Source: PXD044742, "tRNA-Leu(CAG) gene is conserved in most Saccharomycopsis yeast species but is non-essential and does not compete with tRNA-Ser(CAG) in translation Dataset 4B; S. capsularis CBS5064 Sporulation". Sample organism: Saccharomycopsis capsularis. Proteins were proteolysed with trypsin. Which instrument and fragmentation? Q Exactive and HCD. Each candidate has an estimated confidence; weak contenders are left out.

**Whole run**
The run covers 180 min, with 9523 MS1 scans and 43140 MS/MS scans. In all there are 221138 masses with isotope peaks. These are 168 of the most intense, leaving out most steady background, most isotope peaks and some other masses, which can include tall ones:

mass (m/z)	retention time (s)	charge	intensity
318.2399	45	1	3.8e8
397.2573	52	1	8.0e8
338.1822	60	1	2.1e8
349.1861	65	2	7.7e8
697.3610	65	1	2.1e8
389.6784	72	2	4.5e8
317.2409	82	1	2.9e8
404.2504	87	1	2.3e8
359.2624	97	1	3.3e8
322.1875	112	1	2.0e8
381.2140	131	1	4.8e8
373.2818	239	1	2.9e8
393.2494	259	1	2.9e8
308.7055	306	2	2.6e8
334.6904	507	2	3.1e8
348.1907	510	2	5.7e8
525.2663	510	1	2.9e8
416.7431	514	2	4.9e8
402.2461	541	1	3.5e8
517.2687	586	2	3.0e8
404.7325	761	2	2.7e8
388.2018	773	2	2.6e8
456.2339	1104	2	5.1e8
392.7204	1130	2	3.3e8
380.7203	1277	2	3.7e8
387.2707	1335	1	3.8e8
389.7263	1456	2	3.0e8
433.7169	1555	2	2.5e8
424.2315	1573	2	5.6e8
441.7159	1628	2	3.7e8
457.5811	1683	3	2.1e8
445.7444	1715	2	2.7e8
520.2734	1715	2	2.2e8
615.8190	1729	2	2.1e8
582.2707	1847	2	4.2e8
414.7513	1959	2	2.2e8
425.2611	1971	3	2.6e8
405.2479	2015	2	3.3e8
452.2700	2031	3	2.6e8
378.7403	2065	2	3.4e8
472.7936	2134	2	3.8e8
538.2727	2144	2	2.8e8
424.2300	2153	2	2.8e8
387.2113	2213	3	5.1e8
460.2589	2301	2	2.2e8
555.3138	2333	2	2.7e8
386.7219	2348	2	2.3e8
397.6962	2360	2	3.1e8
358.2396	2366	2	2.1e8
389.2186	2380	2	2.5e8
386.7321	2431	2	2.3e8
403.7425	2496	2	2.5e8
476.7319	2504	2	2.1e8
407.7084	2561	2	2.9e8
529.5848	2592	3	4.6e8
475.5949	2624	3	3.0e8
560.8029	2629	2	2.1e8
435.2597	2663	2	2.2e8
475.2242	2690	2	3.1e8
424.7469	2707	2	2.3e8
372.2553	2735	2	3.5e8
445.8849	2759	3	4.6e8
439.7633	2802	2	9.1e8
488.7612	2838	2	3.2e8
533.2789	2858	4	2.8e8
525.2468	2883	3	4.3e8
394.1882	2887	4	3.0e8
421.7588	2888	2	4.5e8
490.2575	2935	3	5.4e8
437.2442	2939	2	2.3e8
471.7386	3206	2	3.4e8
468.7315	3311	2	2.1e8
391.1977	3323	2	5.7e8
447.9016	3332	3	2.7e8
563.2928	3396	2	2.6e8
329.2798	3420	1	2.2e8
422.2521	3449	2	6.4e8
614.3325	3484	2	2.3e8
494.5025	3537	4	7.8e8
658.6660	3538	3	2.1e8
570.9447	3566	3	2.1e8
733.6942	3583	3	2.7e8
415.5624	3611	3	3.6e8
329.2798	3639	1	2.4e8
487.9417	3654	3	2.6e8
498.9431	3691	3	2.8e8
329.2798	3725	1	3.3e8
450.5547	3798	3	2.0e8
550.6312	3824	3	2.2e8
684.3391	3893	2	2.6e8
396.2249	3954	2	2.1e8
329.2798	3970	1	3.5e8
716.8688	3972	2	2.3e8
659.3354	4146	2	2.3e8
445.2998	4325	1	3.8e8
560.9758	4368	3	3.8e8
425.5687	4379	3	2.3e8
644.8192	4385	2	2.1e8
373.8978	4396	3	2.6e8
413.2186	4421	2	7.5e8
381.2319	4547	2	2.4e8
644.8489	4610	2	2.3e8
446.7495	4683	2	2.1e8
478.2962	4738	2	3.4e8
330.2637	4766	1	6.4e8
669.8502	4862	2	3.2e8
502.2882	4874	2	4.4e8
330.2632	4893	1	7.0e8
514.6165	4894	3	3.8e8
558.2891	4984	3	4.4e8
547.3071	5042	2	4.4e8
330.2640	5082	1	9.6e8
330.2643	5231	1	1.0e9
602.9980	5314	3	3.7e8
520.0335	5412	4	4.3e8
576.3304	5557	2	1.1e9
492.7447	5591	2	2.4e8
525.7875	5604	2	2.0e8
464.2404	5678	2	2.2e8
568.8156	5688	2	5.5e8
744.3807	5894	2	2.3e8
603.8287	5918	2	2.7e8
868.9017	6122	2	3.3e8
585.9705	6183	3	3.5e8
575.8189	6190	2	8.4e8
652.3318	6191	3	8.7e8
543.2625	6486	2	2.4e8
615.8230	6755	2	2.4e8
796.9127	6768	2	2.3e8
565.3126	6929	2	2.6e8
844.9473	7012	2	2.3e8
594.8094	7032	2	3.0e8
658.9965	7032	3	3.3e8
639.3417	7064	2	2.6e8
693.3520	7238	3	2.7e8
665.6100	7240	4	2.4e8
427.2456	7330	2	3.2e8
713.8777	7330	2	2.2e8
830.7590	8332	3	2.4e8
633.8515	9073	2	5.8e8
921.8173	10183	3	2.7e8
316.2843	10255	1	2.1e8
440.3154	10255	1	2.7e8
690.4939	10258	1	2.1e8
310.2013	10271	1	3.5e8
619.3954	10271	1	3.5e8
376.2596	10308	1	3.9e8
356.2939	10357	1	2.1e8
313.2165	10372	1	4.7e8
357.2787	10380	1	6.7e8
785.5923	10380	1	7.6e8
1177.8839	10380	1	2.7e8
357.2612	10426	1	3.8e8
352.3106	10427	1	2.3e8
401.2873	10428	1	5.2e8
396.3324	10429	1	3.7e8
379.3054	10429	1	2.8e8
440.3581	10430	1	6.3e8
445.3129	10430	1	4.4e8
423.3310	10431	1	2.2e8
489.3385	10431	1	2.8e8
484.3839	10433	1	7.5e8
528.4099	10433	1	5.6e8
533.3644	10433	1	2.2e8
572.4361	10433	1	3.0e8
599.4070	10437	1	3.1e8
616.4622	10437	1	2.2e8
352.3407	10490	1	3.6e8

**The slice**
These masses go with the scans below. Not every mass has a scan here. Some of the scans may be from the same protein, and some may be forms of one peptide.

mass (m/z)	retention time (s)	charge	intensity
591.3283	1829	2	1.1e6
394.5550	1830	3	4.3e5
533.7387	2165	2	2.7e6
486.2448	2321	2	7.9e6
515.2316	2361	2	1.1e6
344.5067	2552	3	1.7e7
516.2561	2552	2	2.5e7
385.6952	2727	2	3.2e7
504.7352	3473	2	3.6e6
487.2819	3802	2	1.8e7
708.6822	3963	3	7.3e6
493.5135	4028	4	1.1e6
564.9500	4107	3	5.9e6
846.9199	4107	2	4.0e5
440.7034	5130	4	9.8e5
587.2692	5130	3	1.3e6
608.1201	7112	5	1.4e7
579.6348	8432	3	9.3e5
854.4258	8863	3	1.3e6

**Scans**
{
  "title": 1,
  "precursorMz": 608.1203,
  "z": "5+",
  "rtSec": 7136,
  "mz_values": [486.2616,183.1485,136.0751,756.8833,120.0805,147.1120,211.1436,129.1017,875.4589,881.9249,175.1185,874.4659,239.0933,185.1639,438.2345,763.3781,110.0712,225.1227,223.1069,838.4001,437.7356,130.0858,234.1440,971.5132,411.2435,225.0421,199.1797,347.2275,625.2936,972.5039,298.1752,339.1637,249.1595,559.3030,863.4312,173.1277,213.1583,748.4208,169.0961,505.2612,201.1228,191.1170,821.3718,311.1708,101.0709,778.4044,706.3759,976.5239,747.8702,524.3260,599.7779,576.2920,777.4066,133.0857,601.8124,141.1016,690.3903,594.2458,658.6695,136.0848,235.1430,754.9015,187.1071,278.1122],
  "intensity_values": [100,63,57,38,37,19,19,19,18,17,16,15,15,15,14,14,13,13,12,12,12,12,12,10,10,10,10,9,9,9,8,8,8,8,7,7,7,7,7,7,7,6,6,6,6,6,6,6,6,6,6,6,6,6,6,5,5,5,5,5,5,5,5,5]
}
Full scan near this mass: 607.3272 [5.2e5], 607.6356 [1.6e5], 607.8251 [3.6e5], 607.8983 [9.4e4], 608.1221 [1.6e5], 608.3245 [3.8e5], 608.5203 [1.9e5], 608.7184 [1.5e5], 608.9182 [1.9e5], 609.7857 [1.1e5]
Candidate: not identified

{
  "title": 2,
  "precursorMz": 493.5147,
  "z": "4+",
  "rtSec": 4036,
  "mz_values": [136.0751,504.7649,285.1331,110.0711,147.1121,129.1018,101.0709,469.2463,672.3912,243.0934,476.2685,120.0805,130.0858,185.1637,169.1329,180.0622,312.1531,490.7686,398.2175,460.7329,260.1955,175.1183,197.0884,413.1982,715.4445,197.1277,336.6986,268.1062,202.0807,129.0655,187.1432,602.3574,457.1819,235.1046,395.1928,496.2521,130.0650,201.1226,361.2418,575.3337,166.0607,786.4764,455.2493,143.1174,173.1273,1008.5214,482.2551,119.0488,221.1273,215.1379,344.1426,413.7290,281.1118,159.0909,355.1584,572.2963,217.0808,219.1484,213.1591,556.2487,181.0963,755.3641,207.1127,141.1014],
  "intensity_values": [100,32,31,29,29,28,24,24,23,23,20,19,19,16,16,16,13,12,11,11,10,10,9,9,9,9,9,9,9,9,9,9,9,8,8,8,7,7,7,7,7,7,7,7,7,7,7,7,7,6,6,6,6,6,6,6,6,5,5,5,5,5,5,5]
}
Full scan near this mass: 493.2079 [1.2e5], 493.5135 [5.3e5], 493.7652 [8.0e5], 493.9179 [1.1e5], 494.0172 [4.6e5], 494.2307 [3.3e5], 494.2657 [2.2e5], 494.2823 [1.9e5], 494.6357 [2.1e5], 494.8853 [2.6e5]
Candidate: unassigned

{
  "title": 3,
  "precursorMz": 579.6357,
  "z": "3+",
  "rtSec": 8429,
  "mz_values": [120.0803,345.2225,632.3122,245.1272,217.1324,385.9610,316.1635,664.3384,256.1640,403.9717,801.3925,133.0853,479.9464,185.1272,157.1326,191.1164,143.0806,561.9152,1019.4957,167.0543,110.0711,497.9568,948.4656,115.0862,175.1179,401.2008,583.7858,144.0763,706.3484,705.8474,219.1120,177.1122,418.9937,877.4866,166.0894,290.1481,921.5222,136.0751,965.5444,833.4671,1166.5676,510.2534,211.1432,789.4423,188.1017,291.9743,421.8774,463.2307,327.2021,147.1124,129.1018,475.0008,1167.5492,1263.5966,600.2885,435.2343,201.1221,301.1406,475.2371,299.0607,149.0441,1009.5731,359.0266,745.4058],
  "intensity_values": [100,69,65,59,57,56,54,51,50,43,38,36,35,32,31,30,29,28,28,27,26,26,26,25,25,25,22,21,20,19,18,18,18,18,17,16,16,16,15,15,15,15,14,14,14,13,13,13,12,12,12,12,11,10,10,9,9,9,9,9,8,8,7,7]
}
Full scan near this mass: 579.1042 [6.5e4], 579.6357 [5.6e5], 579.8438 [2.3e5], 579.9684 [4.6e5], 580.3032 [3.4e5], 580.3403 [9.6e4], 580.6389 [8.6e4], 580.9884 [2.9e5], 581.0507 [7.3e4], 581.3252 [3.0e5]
Candidate: LYRHFADVHYISSK with an M+1 precursor [doubtful]
Source protein: NAD-specific glutamate dehydrogenase (DASC09_004470, A0AAV5QET8, Saccharomycopsis crataegensis), if the peptide is right
Matched peaks:
| m/z | ion |
|---|---|
| 110.0711 | immonium H |
| 120.0803 | immonium F |
| 129.1018 | y1-H2O |
| 136.0751 | immonium Y |
| 147.1124 | y1 |
| 217.1324 | b3^2 |
| 510.2534 | y9^2 |
| 583.7858 | y10^2 |
| 948.4656 | y8 |
| 1019.4957 | y9 |
| 1166.5676 | y10 |

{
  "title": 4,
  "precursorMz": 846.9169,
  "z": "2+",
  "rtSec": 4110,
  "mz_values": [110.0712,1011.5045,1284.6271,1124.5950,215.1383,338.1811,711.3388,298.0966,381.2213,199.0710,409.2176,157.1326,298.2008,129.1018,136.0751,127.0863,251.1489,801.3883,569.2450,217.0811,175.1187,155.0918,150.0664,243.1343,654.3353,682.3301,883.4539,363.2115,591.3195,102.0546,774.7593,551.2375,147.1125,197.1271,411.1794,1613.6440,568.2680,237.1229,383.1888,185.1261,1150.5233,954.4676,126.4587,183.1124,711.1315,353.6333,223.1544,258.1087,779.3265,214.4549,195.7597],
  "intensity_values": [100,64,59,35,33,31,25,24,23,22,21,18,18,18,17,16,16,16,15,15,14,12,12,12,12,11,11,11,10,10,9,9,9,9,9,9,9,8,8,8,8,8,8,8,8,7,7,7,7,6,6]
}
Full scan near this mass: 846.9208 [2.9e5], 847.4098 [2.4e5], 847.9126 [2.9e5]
Candidate: GTLHC(cam)IGATTITEYR [confident]
Source protein: Chaperone ATPase (DASC09_013090, A0AAV5QGY0, Saccharomycopsis crataegensis)
Matched peaks:
| m/z | ion |
|---|---|
| 102.0546 | immonium E |
| 110.0712 | immonium H |
| 136.0751 | immonium Y |
| 175.1187 | y1 |
| 197.1271 | internal-TL-H2O |
| 215.1383 | internal-TL |
| 223.1544 | internal-LH-CO |
| 251.1489 | internal-LH |
| 298.0966 | internal-HC(cam) |
| 338.1811 | y2 |
| 381.2213 | a4 |
| 409.2176 | b4 |
| 411.1794 | internal-LHC(cam) |
| 551.2375 | b5-H2O |
| 568.2680 | y4 |
| 569.2450 | b5 |
| 654.3353 | a6 |
| 682.3301 | b6 |
| 711.3388 | y12^2 |
| 883.4539 | y7 |
| 1011.5045 | y9 |
| 1124.5950 | y10 |
| 1284.6271 | y11 |

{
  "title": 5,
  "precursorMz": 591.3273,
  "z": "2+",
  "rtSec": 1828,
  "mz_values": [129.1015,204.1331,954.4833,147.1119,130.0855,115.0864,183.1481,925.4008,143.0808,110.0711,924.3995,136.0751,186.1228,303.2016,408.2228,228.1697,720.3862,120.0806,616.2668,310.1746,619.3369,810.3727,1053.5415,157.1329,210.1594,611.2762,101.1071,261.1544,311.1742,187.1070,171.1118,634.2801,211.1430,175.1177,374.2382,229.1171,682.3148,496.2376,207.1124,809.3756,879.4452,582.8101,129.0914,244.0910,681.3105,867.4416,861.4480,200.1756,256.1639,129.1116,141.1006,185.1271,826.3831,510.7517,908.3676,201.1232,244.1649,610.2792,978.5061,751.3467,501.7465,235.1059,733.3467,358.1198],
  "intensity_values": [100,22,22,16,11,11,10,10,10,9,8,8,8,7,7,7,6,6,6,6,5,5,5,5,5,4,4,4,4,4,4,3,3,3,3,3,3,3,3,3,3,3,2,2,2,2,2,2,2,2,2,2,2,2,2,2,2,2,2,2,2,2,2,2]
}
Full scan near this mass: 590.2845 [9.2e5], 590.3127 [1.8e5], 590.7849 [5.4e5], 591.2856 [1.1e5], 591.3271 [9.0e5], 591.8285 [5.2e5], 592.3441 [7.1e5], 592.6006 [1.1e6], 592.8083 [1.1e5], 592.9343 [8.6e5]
Candidate: KVSFTGSTAVGK [confident]
Source protein: Succinate-semialdehyde dehydrogenase (DASC09_010350, A0AAV5QH55, Saccharomycopsis crataegensis)
Matched peaks:
| m/z | ion |
|---|---|
| 101.1071 | a1 |
| 120.0806 | immonium F |
| 129.1015 | y1-H2O |
| 130.0855 | y1-NH3 |
| 147.1119 | y1 |
| 186.1228 | y2-H2O |
| 187.1070 | y2-NH3 |
| 200.1756 | a2 |
| 204.1331 | y2 |
| 210.1594 | b2-H2O |
| 211.1430 | b2-NH3 |
| 228.1697 | b2 |
| 303.2016 | y3 |
| 310.1746 | y7^2 |
| 374.2382 | y4 |
| 582.8101 | parent-NH3^2 |
| 619.3369 | y7 |
| 720.3862 | y8 |
| 861.4480 | b9-H2O |
| 867.4416 | y9 |
| 879.4452 | b9 |
| 954.4833 | y10 |
| 978.5061 | b10 |
| 1053.5415 | y11 |

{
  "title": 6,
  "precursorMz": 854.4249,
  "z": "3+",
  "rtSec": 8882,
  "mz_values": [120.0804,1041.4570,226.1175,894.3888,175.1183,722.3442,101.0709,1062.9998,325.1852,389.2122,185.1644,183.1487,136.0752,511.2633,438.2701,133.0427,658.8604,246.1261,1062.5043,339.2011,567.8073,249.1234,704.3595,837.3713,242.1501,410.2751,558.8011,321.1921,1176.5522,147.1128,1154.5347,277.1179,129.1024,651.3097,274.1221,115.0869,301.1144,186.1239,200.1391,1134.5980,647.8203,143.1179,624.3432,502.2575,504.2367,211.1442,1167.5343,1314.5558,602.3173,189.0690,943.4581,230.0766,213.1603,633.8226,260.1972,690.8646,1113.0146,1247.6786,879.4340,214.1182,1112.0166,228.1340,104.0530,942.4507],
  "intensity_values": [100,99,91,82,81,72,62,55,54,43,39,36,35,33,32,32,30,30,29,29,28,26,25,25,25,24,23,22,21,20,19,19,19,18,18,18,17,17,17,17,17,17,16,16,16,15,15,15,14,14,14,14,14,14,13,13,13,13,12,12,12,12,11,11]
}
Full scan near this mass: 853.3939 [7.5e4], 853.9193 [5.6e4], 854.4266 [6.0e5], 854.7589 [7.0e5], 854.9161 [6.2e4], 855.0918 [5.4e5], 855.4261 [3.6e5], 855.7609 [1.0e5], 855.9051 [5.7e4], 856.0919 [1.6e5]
Candidate: LPQVPRPNMTIC(cam)IFGDAFDVDR [confident]
Source protein: Ribosomal protein (DASC09_042810, A0AAV5QQF4, Saccharomycopsis crataegensis)
Matched peaks:
| m/z | ion |
|---|---|
| 101.0709 | immonium Q |
| 104.0530 | immonium M |
| 120.0804 | immonium F |
| 133.0427 | immonium C(cam) |
| 175.1183 | y1 |
| 183.1487 | a2 |
| 200.1391 | internal-QV-CO |
| 211.1442 | b2 |
| 226.1175 | internal-PQ |
| 228.1340 | internal-QV |
| 246.1261 | internal-IC(cam)-CO |
| 274.1221 | internal-IC(cam) |
| 321.1921 | b3-H2O |
| 325.1852 | internal-PQV |
| 339.2011 | b3 |
| 389.2122 | y3 |
| 410.2751 | a4 |
| 438.2701 | b4 |
| 504.2367 | y4 |
| 558.8011 | b10-H2O^2 |
| 567.8073 | b10^2 |
| 624.3432 | b11^2 |
| 651.3097 | y5 |
| 704.3595 | b12^2 |
| 722.3442 | y6 |
| 837.3713 | y7 |
| 894.3888 | y8 |
| 1041.4570 | y9 |
| 1062.5043 | y18^2 |
| 1062.9998 | y18^2 iso1 |
| 1112.0166 | y19^2 |
| 1134.5980 | b10 |
| 1154.5347 | y10 |
| 1167.5343 | y20-NH3^2 |
| 1247.6786 | b11 |
| 1314.5558 | y11 |

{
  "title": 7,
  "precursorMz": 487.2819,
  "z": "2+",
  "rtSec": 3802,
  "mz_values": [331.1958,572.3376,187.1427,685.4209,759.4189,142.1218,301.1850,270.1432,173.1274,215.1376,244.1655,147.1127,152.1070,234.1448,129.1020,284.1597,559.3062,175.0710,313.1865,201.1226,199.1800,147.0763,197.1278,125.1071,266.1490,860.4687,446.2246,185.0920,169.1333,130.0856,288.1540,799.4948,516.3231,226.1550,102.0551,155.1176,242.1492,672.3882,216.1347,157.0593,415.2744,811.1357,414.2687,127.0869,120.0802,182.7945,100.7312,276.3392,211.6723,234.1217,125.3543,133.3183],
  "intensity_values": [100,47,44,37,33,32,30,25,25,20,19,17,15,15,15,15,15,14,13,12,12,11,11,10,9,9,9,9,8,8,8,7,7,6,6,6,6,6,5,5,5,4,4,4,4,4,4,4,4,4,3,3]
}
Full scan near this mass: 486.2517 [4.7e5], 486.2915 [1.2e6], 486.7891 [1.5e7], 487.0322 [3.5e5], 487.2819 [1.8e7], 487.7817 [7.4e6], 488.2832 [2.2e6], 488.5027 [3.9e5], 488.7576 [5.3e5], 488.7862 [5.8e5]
Candidate: LSTLLDPSK [confident]
Source protein: NAD-specific glutamate dehydrogenase (DASC09_004470, A0AAV5QET8, Saccharomycopsis crataegensis)
Matched peaks:
| m/z | ion |
|---|---|
| 129.1020 | y1-H2O |
| 130.0856 | y1-NH3 |
| 147.1127 | y1 |
| 173.1274 | a2 |
| 201.1226 | b2 |
| 216.1347 | y2-H2O |
| 234.1448 | y2 |
| 284.1597 | b3-H2O |
| 313.1865 | y3-H2O |
| 331.1958 | y3 |
| 446.2246 | y4 |
| 559.3062 | y5 |
| 672.3882 | y6 |
| 860.4687 | y8 |

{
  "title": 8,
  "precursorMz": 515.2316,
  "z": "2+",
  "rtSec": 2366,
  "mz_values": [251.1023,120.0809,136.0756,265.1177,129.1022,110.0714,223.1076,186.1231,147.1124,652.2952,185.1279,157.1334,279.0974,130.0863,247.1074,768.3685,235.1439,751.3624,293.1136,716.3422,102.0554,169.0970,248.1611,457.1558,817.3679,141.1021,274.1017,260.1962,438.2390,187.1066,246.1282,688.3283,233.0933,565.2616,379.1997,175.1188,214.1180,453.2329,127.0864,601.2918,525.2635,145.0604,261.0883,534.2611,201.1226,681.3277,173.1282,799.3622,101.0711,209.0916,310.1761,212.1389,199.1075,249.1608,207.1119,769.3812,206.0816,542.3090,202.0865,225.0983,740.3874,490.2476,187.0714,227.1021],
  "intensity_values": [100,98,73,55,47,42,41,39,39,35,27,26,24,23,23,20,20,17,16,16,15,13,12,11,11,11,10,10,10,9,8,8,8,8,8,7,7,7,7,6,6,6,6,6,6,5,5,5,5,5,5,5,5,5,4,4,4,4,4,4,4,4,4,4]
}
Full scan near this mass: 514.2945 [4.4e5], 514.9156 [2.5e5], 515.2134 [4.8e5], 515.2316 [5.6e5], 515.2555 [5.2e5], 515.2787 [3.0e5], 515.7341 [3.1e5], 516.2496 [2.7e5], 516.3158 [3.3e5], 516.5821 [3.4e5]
Candidate: DYVSGEMTK [confident]
Source protein: Cytochrome b5 heme-binding domain-containing protein (DASC09_027020, A0AAV5QLF2, Saccharomycopsis crataegensis)
Matched peaks:
| m/z | ion |
|---|---|
| 102.0554 | immonium E |
| 129.1022 | y1-H2O |
| 130.0863 | y1-NH3 |
| 136.0756 | immonium Y |
| 147.1124 | y1 |
| 248.1611 | y2 |
| 251.1023 | a2 |
| 261.0883 | b2-H2O |
| 274.1017 | internal-SGE |
| 279.0974 | b2 |
| 379.1997 | y3 |
| 565.2616 | y5 |
| 652.2952 | y6 |
| 751.3624 | y7 |

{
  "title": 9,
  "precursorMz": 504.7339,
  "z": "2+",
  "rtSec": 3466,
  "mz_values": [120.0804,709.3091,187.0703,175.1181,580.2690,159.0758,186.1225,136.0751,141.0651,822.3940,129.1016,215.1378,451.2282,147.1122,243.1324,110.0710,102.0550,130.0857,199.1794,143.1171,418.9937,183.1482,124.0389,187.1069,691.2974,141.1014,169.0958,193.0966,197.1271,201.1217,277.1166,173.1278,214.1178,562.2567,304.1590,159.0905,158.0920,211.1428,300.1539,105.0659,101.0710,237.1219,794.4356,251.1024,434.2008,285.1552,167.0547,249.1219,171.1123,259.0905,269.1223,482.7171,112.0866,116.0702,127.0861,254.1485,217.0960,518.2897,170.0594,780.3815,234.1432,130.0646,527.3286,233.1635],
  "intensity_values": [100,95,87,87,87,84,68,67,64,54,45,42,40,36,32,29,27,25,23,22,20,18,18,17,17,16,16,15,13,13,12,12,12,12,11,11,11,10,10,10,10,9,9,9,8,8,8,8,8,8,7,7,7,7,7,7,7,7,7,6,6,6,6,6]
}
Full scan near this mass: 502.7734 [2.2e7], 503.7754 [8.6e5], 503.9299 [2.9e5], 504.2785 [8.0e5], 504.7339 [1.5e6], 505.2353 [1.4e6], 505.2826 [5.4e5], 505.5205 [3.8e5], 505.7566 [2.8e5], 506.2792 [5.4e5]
Candidate: GELEEFER [fairly confident]
Source protein: Mannosyl-oligosaccharide glucosidase (DASC09_063760, A0AAV5QX50, Saccharomycopsis crataegensis)
Matched peaks:
| m/z | ion |
|---|---|
| 102.0550 | immonium E |
| 112.0866 | immonium R-NH3 |
| 120.0804 | immonium F |
| 158.0920 | y1-NH3 |
| 159.0758 | a2 |
| 175.1181 | y1 |
| 187.0703 | b2 |
| 215.1378 | internal-EL-CO |
| 243.1324 | internal-EL |
| 249.1219 | internal-EF-CO |
| 259.0905 | internal-EE |
| 277.1166 | internal-EF |
| 300.1539 | b3 |
| 304.1590 | y2 |
| 434.2008 | y3-NH3 |
| 451.2282 | y3 |
| 562.2567 | y4-H2O |
| 580.2690 | y4 |
| 691.2974 | y5-H2O |
| 709.3091 | y5 |
| 822.3940 | y6 |

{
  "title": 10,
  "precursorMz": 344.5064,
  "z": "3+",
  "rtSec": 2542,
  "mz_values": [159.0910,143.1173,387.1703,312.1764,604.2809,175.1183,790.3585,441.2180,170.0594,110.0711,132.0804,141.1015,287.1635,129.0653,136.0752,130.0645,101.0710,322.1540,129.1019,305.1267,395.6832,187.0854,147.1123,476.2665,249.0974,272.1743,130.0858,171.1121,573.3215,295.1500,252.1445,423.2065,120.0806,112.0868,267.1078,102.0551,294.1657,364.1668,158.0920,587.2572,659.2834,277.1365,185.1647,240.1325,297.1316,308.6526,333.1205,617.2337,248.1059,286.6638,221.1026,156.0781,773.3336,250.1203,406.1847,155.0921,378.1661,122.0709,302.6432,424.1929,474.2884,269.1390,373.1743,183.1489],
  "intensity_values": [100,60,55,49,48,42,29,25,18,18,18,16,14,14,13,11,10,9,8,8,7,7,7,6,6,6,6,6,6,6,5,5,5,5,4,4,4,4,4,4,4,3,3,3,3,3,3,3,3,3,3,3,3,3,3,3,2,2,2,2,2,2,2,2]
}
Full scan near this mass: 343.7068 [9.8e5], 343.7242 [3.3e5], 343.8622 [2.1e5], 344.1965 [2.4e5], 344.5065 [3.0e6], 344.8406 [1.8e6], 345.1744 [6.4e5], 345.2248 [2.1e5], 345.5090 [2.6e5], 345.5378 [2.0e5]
Candidate: AGIWYEHR [confident]
Source protein: Isocitrate dehydrogenase [NADP] (DASC09_058140, A0AAV5QV52, Saccharomycopsis crataegensis)
Matched peaks:
| m/z | ion |
|---|---|
| 101.0710 | a2 |
| 102.0551 | immonium E |
| 110.0711 | immonium H |
| 112.0868 | immonium R-NH3 |
| 129.0653 | b2 |
| 136.0752 | immonium Y |
| 143.1173 | internal-GI-CO |
| 158.0920 | y1-NH3 |
| 159.0910 | immonium W |
| 171.1121 | internal-GI |
| 175.1183 | y1 |
| 249.0974 | internal-EH-H2O |
| 267.1078 | internal-EH |
| 294.1657 | y2-H2O |
| 295.1500 | y2-NH3 |
| 302.6432 | y4^2 |
| 312.1764 | y2 |
| 387.1703 | y5-NH3^2 |
| 395.6832 | y5^2 |
| 423.2065 | y3-H2O |
| 424.1929 | y3-NH3 |
| 441.2180 | y3 |
| 587.2572 | y4-NH3 |
| 604.2809 | y4 |
| 773.3336 | y5-NH3 |
| 790.3585 | y5 |

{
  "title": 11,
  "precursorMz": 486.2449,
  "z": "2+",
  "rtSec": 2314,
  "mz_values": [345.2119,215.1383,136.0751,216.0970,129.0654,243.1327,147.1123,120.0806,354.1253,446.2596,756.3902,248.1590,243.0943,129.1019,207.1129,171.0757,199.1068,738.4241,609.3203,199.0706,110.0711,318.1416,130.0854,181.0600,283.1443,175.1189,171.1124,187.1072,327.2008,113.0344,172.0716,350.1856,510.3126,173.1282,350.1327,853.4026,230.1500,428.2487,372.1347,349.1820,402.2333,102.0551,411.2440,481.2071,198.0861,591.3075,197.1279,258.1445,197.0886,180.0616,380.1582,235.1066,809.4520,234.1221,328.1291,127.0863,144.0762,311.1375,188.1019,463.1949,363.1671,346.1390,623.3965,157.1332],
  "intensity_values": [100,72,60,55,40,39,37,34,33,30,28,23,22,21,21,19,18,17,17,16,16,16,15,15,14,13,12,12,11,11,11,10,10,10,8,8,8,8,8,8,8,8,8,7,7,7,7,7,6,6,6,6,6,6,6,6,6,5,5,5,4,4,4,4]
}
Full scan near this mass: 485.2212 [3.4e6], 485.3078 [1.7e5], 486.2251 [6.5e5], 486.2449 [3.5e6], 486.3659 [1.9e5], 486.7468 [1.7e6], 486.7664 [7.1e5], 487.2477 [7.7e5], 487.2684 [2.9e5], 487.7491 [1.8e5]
Candidate: TNFYTPTK [confident]
Source protein: NAD-specific glutamate dehydrogenase (DASC09_004470, A0AAV5QET8, Saccharomycopsis crataegensis)
Matched peaks:
| m/z | ion |
|---|---|
| 120.0806 | immonium F |
| 129.1019 | y1-H2O |
| 130.0854 | y1-NH3 |
| 136.0751 | immonium Y |
| 147.1123 | y1 |
| 171.1124 | internal-TP-CO |
| 188.1019 | a2 |
| 198.0861 | b2-H2O |
| 199.0706 | b2-NH3 |
| 199.1068 | internal-TP |
| 216.0970 | b2 |
| 230.1500 | y2-H2O |
| 248.1590 | y2 |
| 283.1443 | internal-FY-CO |
| 311.1375 | internal-FY |
| 327.2008 | y3-H2O |
| 345.2119 | y3 |
| 346.1390 | b3-NH3 |
| 363.1671 | b3 |
| 428.2487 | y4-H2O |
| 446.2596 | y4 |
| 591.3075 | y5-H2O |
| 609.3203 | y5 |
| 756.3902 | y6 |
| 853.4026 | y7-NH3 |

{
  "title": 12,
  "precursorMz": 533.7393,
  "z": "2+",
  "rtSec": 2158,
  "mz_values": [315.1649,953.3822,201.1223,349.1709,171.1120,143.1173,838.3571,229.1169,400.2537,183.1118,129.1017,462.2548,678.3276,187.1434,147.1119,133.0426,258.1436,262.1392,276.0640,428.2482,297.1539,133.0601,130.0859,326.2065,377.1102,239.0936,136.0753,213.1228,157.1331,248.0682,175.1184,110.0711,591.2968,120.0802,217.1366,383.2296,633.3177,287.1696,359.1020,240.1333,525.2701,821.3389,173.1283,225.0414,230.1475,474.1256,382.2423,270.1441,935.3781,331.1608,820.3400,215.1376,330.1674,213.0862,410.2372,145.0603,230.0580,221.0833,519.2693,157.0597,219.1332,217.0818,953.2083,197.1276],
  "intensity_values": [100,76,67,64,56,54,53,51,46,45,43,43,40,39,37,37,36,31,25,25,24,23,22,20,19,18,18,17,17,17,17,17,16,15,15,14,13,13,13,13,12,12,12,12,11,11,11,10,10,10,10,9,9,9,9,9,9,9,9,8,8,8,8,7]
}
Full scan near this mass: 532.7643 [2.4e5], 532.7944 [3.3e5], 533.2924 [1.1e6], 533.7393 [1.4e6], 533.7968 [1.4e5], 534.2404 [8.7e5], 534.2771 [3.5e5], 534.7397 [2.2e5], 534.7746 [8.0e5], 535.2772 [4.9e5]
Candidate: IDC(cam)SELSDK [confident]
Source protein: Chaperone ATPase (DASC09_013090, A0AAV5QGY0, Saccharomycopsis crataegensis)
Matched peaks:
| m/z | ion |
|---|---|
| 129.1017 | y1-H2O |
| 130.0859 | y1-NH3 |
| 133.0426 | immonium C(cam) |
| 147.1119 | y1 |
| 201.1223 | a2 |
| 229.1169 | b2 |
| 262.1392 | y2 |
| 330.1674 | internal-SEL |
| 331.1608 | y3-H2O |
| 349.1709 | y3 |
| 359.1020 | internal-C(cam)SE-H2O |
| 377.1102 | internal-C(cam)SE |
| 462.2548 | y4 |
| 591.2968 | y5 |
| 678.3276 | y6 |
| 820.3400 | y7-H2O |
| 821.3389 | y7-NH3 |
| 838.3571 | y7 |
| 935.3781 | y8-H2O |
| 953.3822 | y8 |

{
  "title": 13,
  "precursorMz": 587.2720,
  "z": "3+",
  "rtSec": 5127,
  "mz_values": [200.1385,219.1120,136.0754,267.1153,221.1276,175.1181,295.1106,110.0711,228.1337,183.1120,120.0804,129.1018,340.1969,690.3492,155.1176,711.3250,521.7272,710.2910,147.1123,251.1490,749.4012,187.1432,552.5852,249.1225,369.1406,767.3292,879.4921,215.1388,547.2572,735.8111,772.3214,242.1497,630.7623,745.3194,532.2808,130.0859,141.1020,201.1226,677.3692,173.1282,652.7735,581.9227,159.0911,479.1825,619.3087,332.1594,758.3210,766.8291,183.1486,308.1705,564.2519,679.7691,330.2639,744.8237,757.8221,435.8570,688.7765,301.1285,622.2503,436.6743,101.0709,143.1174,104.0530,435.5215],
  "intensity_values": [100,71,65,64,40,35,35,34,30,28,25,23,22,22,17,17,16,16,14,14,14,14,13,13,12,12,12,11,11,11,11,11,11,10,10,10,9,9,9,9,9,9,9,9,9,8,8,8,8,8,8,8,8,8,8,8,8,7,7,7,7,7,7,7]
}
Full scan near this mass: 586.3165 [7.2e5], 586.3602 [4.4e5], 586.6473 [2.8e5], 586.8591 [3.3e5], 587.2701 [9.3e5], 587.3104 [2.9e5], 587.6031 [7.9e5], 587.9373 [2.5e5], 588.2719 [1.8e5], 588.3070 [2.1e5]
Candidate: NLIDENYGLASTQQR, carrying a potassium ion in place of a proton (+37.956 Da) at an undetermined site [fairly confident]
Source protein: NAD-specific glutamate dehydrogenase (DASC09_004470, A0AAV5QET8, Saccharomycopsis crataegensis)
Matched peaks:
| m/z | ion |
|---|---|
| 101.0709 | immonium Q |
| 136.0754 | immonium Y |
| 175.1181 | y1 |
| 200.1385 | a2 |
| 228.1337 | b2 |
| 242.1497 | internal-GLA |
| 532.2808 | y4 |
| 619.3087 | y5 |
| 652.7735 | y11^2 |
| 690.3492 | y6 |
| 710.2910 | y12^2 |
| 757.8221 | y13-H2O^2 |
| 758.3210 | y13-NH3^2 |
| 766.8291 | y13^2 |
| 767.3292 | y13^2 iso1 |

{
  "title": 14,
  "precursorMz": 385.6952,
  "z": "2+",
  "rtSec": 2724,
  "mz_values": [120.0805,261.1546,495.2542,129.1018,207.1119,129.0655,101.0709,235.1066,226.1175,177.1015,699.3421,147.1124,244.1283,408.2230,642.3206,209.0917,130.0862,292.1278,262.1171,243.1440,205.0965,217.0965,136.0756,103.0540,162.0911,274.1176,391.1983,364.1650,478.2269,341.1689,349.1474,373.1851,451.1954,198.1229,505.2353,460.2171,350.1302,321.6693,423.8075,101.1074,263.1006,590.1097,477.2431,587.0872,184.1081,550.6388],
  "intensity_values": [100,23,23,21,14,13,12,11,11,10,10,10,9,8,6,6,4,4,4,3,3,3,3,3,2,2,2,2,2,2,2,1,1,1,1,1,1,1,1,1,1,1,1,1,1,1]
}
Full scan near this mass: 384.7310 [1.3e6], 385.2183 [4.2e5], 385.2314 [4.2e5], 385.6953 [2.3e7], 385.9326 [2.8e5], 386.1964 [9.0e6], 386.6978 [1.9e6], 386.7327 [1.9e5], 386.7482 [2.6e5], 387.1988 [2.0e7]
Candidate: AGFSFNK [confident]
Source protein: Uncharacterized protein (DASC09_050920, A0AAV5QSB0, Saccharomycopsis crataegensis)
Matched peaks:
| m/z | ion |
|---|---|
| 101.0709 | a2 |
| 101.1074 | immonium K |
| 120.0805 | immonium F |
| 129.0655 | b2 |
| 129.1018 | y1-H2O |
| 130.0862 | y1-NH3 |
| 147.1124 | y1 |
| 177.1015 | internal-GF-CO |
| 205.0965 | internal-GF |
| 207.1119 | internal-FS-CO |
| 217.0965 | internal-FS-H2O |
| 235.1066 | internal-FS |
| 243.1440 | y2-H2O |
| 244.1283 | y2-NH3 |
| 261.1546 | y2 |
| 262.1171 | internal-FN |
| 274.1176 | internal-GFS-H2O |
| 292.1278 | internal-GFS |
| 341.1689 | y6-H2O^2 |
| 349.1474 | internal-SFN |
| 391.1983 | y3-NH3 |
| 408.2230 | y3 |
| 477.2431 | y4-H2O |
| 478.2269 | y4-NH3 |
| 495.2542 | y4 |
| 642.3206 | y5 |
| 699.3421 | y6 |

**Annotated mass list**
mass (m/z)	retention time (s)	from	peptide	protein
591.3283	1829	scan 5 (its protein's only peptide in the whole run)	KVSFTGSTAVGK	Succinate-semialdehyde dehydrogenase (A0AAV5QH55) (rests on one peptide)
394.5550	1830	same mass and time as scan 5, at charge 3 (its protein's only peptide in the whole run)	KVSFTGSTAVGK	Succinate-semialdehyde dehydrogenase (A0AAV5QH55) (rests on one peptide)
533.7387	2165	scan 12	IDC(cam)SELSDK	Chaperone ATPase (A0AAV5QGY0)
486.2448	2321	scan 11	TNFYTPTK	NAD-specific glutamate dehydrogenase (A0AAV5QET8)
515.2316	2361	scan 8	DYVSGEMTK	Cytochrome b5 heme-binding domain-containing protein (A0AAV5QLF2)
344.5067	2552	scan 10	AGIWYEHR	Isocitrate dehydrogenase [NADP] (A0AAV5QV52)
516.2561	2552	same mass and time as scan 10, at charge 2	AGIWYEHR	Isocitrate dehydrogenase [NADP] (A0AAV5QV52)
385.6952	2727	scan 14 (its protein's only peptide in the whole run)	AGFSFNK	Uncharacterized protein (A0AAV5QSB0) (rests on one peptide)
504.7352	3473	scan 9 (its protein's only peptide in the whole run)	GELEEFER	Mannosyl-oligosaccharide glucosidase (A0AAV5QX50) (rests on one peptide)
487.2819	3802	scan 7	LSTLLDPSK	NAD-specific glutamate dehydrogenase (A0AAV5QET8)
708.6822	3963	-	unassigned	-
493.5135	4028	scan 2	unassigned	-
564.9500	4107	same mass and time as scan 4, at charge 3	GTLHC(cam)IGATTITEYR	Chaperone ATPase (A0AAV5QGY0)
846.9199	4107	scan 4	GTLHC(cam)IGATTITEYR	Chaperone ATPase (A0AAV5QGY0)
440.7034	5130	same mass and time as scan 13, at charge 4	NLIDENYGLASTQQR with a potassium ion in place of a proton (+37.956 Da); the site is not settled	NAD-specific glutamate dehydrogenase (A0AAV5QET8)
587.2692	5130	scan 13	NLIDENYGLASTQQR with a potassium ion in place of a proton (+37.956 Da); the site is not settled	NAD-specific glutamate dehydrogenase (A0AAV5QET8)
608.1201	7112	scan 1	unassigned	-
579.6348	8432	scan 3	LYRHFADVHYISSK with an M+1 precursor (only a guess)	NAD-specific glutamate dehydrogenase (A0AAV5QET8), if the peptide is right
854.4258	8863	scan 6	LPQVPRPNMTIC(cam)IFGDAFDVDR	Ribosomal protein (A0AAV5QQF4)

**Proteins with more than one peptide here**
- Scans 4 and 12: 2 peptides of Chaperone ATPase (DASC09_013090, A0AAV5QGY0, Saccharomycopsis crataegensis). These scans cover residues 309-323 and 642-650 of its 898 residues.
- Scans 7, 11 and 13: 3 peptides of NAD-specific glutamate dehydrogenase (DASC09_004470, A0AAV5QET8, Saccharomycopsis crataegensis). These scans cover residues 484-492, 597-604 and 668-682 of its 1170 residues. Scan 3 may belong here too.